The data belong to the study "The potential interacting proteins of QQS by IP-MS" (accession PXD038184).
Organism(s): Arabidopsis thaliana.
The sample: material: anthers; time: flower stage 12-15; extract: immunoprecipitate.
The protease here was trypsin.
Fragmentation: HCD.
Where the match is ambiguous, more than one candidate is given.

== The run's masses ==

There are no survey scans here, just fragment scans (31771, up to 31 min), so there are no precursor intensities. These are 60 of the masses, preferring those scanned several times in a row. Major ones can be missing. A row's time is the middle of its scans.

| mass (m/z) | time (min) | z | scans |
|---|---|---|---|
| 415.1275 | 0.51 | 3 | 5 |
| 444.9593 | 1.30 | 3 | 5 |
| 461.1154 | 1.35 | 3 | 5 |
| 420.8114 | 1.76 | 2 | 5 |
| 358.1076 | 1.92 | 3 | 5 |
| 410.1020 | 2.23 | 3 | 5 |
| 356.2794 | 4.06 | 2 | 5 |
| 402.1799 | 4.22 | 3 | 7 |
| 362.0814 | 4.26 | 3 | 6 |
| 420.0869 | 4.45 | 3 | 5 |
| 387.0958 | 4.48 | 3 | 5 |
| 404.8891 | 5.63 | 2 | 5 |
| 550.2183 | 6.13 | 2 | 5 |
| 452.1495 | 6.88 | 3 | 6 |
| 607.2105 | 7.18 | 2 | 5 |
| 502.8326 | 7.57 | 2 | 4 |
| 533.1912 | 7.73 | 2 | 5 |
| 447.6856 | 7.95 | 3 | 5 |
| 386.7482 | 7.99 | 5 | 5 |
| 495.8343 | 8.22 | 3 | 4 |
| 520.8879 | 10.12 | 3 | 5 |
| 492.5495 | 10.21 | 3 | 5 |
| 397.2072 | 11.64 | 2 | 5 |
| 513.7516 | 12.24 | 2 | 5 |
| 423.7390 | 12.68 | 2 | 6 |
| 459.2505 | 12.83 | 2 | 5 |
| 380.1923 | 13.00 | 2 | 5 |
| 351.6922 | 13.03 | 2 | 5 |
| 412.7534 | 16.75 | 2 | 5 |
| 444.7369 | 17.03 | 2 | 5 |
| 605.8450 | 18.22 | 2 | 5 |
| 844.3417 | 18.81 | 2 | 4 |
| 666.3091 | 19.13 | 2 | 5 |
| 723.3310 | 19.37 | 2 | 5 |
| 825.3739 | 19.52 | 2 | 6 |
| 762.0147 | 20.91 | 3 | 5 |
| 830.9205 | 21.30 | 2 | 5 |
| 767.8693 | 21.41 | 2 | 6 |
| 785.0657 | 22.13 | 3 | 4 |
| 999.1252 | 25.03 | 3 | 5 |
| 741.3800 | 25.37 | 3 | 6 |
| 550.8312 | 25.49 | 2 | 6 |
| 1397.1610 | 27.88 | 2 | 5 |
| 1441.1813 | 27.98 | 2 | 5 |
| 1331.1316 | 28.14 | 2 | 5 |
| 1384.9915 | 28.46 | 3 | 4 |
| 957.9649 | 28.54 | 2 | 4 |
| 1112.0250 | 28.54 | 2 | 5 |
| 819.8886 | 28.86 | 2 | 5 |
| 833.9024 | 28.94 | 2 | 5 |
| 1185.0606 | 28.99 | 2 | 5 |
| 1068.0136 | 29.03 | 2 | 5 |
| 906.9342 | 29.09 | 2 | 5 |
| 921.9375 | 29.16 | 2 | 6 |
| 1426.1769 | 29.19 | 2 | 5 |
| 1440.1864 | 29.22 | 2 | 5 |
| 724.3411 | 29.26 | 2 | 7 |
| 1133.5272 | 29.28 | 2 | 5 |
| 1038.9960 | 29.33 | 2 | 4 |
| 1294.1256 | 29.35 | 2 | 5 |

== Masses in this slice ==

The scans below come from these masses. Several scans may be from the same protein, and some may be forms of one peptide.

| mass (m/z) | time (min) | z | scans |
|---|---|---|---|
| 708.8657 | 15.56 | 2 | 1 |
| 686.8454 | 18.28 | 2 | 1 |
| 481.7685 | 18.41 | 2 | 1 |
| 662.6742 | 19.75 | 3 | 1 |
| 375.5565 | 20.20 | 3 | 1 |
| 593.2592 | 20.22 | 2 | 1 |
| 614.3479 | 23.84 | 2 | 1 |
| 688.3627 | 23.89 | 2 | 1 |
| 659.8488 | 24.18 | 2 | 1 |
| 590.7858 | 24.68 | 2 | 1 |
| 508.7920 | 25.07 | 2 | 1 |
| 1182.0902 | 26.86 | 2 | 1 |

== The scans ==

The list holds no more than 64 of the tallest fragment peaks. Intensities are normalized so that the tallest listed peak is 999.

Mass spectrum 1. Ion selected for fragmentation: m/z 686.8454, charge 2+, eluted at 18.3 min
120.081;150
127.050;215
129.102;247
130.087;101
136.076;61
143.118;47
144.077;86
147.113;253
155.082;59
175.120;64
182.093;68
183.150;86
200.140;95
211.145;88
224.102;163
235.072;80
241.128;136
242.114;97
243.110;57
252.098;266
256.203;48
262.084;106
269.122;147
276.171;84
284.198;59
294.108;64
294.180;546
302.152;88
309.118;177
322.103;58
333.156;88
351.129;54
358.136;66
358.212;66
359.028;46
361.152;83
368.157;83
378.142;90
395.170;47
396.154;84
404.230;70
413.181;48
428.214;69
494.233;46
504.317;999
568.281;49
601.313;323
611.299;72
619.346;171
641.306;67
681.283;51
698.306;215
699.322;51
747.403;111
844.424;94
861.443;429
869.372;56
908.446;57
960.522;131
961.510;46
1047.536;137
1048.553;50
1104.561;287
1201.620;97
Likeliest peptide: (cam)-NPGSVNQDPIFK (moderate, 65%)
Annotation: y1 (147.113); y2 (294.180); y4 (504.317); y5 (619.346); y6 (747.403); y7 (861.443); y8 (960.522); y9 (1047.536); y10 (1104.561); y11 (1201.620); y11²⁺ (601.313); b2 (269.122); b4 (413.181); b8 (869.372); y1-H2O (129.102); y1-NH3 (130.087); y2-H2O (276.171); y7-NH3 (844.424); b2-NH3 (252.098); b3-NH3 (309.118); b4-H2O (395.170); b4-NH3 (396.154); b5-H2O (494.233); a1 (144.077); a2 (241.128); internal PG (155.082); internal PI-CO (183.150); internal PI (211.145); internal PGS-H2O (224.102); internal PGS (242.114); internal NQ (243.110); internal NQD (358.136); internal PIF (358.212); Imm-F (120.081)

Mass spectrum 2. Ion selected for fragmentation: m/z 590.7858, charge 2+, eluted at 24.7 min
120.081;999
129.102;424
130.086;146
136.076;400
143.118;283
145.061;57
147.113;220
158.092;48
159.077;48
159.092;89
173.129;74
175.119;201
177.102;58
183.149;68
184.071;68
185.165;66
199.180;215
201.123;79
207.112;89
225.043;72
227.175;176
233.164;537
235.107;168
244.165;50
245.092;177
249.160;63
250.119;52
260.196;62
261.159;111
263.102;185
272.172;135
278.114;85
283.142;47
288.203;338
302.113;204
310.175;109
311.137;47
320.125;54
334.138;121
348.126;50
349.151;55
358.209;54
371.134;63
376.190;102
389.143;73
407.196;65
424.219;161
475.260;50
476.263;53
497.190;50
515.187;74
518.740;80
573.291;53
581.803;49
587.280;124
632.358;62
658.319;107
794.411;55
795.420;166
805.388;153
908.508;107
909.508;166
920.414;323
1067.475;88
Likeliest peptide: LFDFAYNYK (very strong, 99%)
Annotation: y1 (147.113); y2 (310.175); y3 (424.219); y4 (587.280); y5 (658.319); y6 (805.388); y7 (920.414); y8 (1067.475); b2 (261.159); b3 (376.190); y1-H2O (129.102); y1-NH3 (130.086); y3-NH3 (407.196); a2 (233.164); internal AY-CO (207.112); internal AY (235.107); internal YN-CO (250.119); internal FD (263.102); internal YN (278.114); internal DFA (334.138); internal AYN (349.151); Imm-F (120.081); Imm-Y (136.076)

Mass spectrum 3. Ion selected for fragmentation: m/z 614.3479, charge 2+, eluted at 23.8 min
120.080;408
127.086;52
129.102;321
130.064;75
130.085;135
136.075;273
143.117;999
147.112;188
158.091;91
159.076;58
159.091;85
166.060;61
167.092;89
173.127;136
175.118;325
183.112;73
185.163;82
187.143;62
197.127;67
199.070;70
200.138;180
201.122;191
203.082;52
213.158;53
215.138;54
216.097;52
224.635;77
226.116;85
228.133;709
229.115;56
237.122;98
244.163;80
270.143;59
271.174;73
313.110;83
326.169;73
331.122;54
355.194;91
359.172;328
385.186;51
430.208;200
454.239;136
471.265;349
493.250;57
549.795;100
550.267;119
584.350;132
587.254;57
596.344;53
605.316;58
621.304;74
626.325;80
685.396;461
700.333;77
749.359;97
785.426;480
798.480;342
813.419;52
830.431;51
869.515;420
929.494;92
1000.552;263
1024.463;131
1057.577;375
Likeliest peptide: (cam)-LGMALTIPQAR (strong, 85%)
Annotation: y1 (175.118); y4 (471.265); y5 (584.350); y6 (685.396); y7 (798.480); y8 (869.515); y9 (1000.552); y10 (1057.577); b2 (228.133); b3 (359.172); b4 (430.208); y1-NH3 (158.091); y4-NH3 (454.239); b6-H2O (626.325); a1 (143.117); a2 (200.138); internal LT-CO (187.143); internal LT-H2O (197.127); internal MA (203.082); internal LT (215.138); internal PQ (226.116)

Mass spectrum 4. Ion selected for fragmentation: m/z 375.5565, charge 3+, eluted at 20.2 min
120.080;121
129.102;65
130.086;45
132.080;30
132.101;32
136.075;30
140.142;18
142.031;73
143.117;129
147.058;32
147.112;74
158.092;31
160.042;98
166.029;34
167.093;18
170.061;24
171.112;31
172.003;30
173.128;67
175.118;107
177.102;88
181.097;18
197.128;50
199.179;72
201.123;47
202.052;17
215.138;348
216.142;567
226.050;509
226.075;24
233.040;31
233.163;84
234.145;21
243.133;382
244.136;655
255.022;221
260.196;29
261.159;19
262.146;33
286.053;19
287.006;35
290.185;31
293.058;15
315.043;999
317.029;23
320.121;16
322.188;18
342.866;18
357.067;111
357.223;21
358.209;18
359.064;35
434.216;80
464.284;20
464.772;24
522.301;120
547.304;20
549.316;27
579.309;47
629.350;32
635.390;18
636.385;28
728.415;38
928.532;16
Likeliest peptide: VPTVVLH(cam)FR (very weak, 35%)
Annotation: y1 (175.118); y2 (322.188); y4 (629.350); y5 (728.415); y7 (928.532); y7²⁺ (464.772); b2 (197.128); y1-NH3 (158.092); Imm-F (120.080)

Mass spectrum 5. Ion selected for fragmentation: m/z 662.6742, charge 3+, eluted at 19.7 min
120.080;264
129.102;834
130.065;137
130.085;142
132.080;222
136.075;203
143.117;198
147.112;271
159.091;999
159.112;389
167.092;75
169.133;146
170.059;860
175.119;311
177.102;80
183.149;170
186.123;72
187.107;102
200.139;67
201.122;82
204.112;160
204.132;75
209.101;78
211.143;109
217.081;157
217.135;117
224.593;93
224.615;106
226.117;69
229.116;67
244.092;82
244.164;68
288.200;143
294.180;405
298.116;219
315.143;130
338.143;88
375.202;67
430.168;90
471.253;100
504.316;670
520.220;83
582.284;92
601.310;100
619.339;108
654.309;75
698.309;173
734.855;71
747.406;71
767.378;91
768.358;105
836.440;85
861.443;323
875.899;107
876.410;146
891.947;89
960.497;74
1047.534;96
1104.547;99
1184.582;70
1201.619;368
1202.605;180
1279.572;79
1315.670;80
Likeliest peptide: WQDIKNPGSVNQDPIFK (very strong, 99%)
Annotation: y1 (147.112); y2 (294.180); y3²⁺ (204.132); y4 (504.316); y5 (619.339); y6 (747.406); y7 (861.443); y8 (960.497); y9 (1047.534); y10 (1104.547); y11 (1201.619); y11²⁺ (601.310); y12 (1315.670); y15²⁺ (836.440); b2 (315.143); b3 (430.168); y1-H2O (129.102); y1-NH3 (130.085); y11-NH3 (1184.582); y16-NH3²⁺ (891.947); b2-NH3 (298.116); b5-NH3 (654.309); b6-H2O (767.378); b6-NH3 (768.358); internal SV-CO (159.112); internal PI-CO (183.149); internal SV (187.107); internal DI-CO (201.122); internal PI (211.143); internal DI (229.116); internal QD (244.092); internal DIKN (471.253); Imm-F (120.080); Imm-W (159.091)

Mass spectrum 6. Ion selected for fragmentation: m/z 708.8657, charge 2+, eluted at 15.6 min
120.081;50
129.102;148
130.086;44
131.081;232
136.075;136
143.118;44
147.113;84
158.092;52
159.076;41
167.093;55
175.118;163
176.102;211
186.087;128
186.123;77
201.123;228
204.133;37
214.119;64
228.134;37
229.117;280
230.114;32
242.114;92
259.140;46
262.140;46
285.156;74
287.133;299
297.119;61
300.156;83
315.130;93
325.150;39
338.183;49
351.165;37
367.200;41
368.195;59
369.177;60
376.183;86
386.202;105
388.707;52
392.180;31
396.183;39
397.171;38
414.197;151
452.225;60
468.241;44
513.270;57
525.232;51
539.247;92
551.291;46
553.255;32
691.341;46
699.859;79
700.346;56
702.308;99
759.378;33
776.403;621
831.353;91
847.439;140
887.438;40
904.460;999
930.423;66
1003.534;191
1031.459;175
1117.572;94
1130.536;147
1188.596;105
Likeliest peptide: VEANVGAPQVNYR (very strong, 99%)
Annotation: y1 (175.118); y2 (338.183); y3 (452.225); y4 (551.291); y6 (776.403); y6²⁺ (388.707); y7 (847.439); y8 (904.460); y9 (1003.534); y10 (1117.572); y11 (1188.596); b2 (229.117); b3 (300.156); b4 (414.197); b5 (513.270); y1-NH3 (158.092); y6-NH3 (759.378); y8-NH3 (887.438); b4-H2O (396.183); b4-NH3 (397.171); b6-NH3 (553.255); a2 (201.123); a4 (386.202); precursor-H2O²⁺ (699.859); precursor-NH3²⁺ (700.346); internal AN (186.087); internal NV-CO (186.123); internal NV (214.119); internal QV (228.134); internal ANV (285.156); internal EAN-H2O (297.119); internal EAN (315.130); Imm-Y (136.075)

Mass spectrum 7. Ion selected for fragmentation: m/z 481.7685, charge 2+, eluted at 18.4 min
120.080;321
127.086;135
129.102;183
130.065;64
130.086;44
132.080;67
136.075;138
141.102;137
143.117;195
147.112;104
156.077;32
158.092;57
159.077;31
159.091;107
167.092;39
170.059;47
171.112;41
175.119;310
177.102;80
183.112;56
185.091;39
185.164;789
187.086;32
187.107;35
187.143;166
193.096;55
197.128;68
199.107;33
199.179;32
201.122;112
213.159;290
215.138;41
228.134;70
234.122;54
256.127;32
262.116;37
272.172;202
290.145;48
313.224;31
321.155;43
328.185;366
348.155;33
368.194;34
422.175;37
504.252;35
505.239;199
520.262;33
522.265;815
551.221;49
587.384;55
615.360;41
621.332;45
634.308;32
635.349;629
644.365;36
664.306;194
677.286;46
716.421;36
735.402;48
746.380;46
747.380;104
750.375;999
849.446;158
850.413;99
Likeliest peptide: IVDIPSYR (very strong, 99%)
Annotation: y1 (175.119); y4 (522.265); y5 (635.349); y6 (750.375); y7 (849.446); b2 (213.159); b3 (328.185); y1-NH3 (158.092); y2-NH3 (321.155); y4-H2O (504.252); y4-NH3 (505.239); a2 (185.164); internal PS (185.091); internal PSY (348.155); Imm-Y (136.075)

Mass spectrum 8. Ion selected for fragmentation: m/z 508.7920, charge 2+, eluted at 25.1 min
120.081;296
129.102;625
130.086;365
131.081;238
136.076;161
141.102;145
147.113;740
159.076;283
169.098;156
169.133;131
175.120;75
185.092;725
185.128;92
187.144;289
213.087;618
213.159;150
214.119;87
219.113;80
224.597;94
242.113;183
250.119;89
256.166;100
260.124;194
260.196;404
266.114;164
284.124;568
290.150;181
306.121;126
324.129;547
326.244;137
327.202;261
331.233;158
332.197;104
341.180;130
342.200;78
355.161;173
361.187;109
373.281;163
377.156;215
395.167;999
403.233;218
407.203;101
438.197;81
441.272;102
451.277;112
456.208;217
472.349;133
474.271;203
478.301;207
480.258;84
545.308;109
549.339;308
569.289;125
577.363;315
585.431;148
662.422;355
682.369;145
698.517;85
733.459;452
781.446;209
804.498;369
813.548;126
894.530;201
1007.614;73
Likeliest peptide: DPAALAFAIK (very strong, 99%)
Annotation: y1 (147.113); y2 (260.196); y3 (331.233); y4 (478.301); y5 (549.339); y6 (662.422); y7 (733.459); y8 (804.498); y9²⁺ (451.277); b2 (213.087); b3 (284.124); b4 (355.161); y1-H2O (129.102); y1-NH3 (130.086); b3-H2O (266.114); a2 (185.092); internal PA-CO (141.102); internal PA (169.098); internal AL (185.128); internal AF (219.113); internal AAL (256.166); internal AFA (290.150); internal AALA (327.202); internal LAF (332.197); internal ALAF (403.233); Imm-F (120.081)
Likely interfering peptide: TGTIPDKDILVLIK (3+), giving b2 (159.076); b3 (260.124); y3 (373.281); y4 (472.349); y5 (585.431); y6 (698.517); y7 (813.548)

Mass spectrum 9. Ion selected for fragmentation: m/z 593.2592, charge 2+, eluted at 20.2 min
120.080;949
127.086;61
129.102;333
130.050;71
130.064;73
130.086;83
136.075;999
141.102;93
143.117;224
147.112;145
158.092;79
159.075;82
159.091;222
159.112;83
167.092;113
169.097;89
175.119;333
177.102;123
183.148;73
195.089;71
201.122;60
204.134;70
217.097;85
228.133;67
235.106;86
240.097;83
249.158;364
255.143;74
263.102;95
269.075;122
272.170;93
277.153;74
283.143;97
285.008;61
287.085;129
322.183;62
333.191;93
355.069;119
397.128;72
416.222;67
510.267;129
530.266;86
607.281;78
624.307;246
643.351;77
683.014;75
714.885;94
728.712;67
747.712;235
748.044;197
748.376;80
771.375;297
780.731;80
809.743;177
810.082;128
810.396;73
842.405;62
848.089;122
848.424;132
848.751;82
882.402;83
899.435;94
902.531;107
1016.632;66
Likeliest peptide: (fo)-EEQFNSTFR (moderate, 65%)
Annotation: y1 (175.119); y2 (322.183); y4 (510.267); y5 (624.307); y6 (771.375); y7 (899.435); b2 (287.085); y1-NH3 (158.092); y5-NH3 (607.281); y7-NH3 (882.402); b2-H2O (269.075); b3-H2O (397.128); a1 (130.050); Imm-F (120.080)

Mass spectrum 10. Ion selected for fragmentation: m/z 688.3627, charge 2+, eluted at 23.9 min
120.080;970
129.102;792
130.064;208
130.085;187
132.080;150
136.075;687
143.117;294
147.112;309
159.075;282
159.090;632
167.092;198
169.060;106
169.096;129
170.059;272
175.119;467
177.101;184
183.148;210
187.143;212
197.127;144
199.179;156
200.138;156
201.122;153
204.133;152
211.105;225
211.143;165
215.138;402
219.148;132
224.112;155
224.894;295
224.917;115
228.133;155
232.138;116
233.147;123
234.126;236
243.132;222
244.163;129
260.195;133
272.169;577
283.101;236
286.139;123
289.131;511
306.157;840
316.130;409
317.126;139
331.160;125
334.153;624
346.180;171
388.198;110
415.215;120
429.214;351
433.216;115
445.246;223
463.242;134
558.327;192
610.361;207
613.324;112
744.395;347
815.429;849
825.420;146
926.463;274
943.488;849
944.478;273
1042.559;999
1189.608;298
Likeliest peptide: WFVQAE(cam)LVNGR (strong, 90%)
Annotation: y1 (175.119); y2 (232.138); y3 (346.180); y4 (445.246); y5 (558.327); y6 (744.395); y7 (815.429); y8 (943.488); y9 (1042.559); y10 (1189.608); b2 (334.153); b3 (433.216); y8-NH3 (926.463); y8-H2O²⁺ (463.242); b3-H2O (415.215); a2 (306.157); internal VQ-CO (200.138); internal VQ (228.133); Imm-F (120.080); Imm-W (159.090)

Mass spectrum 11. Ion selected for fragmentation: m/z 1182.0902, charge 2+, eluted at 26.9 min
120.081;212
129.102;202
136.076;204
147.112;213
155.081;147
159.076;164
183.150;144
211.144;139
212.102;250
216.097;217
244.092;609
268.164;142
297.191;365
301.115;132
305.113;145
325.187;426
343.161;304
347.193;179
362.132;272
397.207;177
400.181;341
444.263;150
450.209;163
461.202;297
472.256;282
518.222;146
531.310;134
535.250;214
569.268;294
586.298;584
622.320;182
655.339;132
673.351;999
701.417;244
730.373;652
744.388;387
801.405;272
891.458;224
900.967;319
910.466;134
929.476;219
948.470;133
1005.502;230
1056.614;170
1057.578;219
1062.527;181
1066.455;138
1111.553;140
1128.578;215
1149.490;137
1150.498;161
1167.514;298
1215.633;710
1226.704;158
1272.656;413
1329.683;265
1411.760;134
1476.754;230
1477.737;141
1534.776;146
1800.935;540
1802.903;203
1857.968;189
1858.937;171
Likeliest peptide: (cam)-GEVGYPGGIFNPLNFAPTQEAK (weak, 45%); alternatively GE(cam)VGYPGGIFNPLNFAPTQEAK (very weak, 30%)
The doubt is over which residue is modified.
Annotation (top candidate): y1 (147.112); y3 (347.193); y6 (673.351); y7 (744.388); y8 (891.458); y9 (1005.502); y11 (1215.633); y12 (1329.683); y13 (1476.754); y17 (1800.935); y17²⁺ (900.967); b2 (244.092); b3 (343.161); b4 (400.181); y1-H2O (129.102); y6-H2O (655.339); y13-NH3²⁺ (730.373); a2 (216.097); internal PG (155.081); internal PL-CO (183.150); internal PL (211.144); internal NP (212.102); internal NPL (325.187); internal IFNP (472.256); internal PGGIFN (586.298); Imm-F (120.081); Imm-Y (136.076)

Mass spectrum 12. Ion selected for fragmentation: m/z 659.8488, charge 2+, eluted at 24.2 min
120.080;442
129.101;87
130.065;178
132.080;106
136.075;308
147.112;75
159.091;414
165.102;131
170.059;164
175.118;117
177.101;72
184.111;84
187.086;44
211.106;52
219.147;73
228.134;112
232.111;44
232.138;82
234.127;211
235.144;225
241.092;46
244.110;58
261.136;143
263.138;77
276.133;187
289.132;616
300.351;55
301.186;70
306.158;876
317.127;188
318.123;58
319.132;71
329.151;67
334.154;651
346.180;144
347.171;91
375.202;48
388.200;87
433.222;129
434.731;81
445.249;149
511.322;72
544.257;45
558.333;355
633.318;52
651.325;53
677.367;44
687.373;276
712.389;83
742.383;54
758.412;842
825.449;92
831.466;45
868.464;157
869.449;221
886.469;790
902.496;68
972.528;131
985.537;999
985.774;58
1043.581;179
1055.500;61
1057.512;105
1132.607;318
Relative to scan 10, this peptide measures about 57.03 Da lighter. Shared peaks include scan 10's b2, b3, y1, y2, y3, y4 and y5. Shifted by that mass: scan 10's y6 to 687.373, y7 to 758.412, y8 to 886.469, y9 to 985.537.
Likeliest peptide: WFVQAELVNGR (very strong, 99%)
Annotation: y1 (175.118); y2 (232.138); y3 (346.180); y4 (445.249); y5 (558.333); y6 (687.373); y7 (758.412); y8 (886.469); y9 (985.537); y10 (1132.607); b2 (334.154); b3 (433.222); y8-H2O (868.464); y8-NH3 (869.449); y8-H2O²⁺ (434.731); b4-NH3 (544.257); a2 (306.158); internal VQ (228.134); internal FVQ (375.202); Imm-F (120.080); Imm-W (159.091)

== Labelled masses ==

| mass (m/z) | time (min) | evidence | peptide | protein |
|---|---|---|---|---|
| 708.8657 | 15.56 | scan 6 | VEANVGAPQVNYR | CPEFG |
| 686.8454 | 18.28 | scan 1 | (cam)-NPGSVNQDPIFK (uncertain) | LHCA4, if the peptide is right |
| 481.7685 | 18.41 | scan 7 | IVDIPSYR | rps4 |
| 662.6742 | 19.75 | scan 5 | WQDIKNPGSVNQDPIFK | LHCA4 |
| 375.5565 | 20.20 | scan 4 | VPTVVLH(cam)FR (only a guess) | APF2, if the peptide is right |
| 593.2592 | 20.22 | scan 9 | (fo)-EEQFNSTFR (uncertain) | - |
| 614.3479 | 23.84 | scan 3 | (cam)-LGMALTIPQAR | rps4 |
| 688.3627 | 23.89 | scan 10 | WFVQAE(cam)LVNGR | LHCA4 |
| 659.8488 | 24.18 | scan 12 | WFVQAELVNGR | LHCA4 |
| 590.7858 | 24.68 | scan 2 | LFDFAYNYK | LACS2 |
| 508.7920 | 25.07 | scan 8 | DPAALAFAIK | DHQS |
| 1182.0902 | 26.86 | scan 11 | (cam)-GEVGYPGGIFNPLNFAPTQEAK (only a guess) | LHCA4, if the peptide is right |

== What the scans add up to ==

- Scans 3 and 7: 2 peptides of Small ribosomal subunit protein uS4c (rps4, P56799). These scans cover residues 98-108 and 122-129 of its 201 residues.
- Scans 5, 10 and 12: 2 peptides of Chlorophyll a-b binding protein 4, chloroplastic (LHCA4, P27521). These scans cover residues 91-101 and 158-174 of its 251 residues. Scans 1 and 11 may belong here too.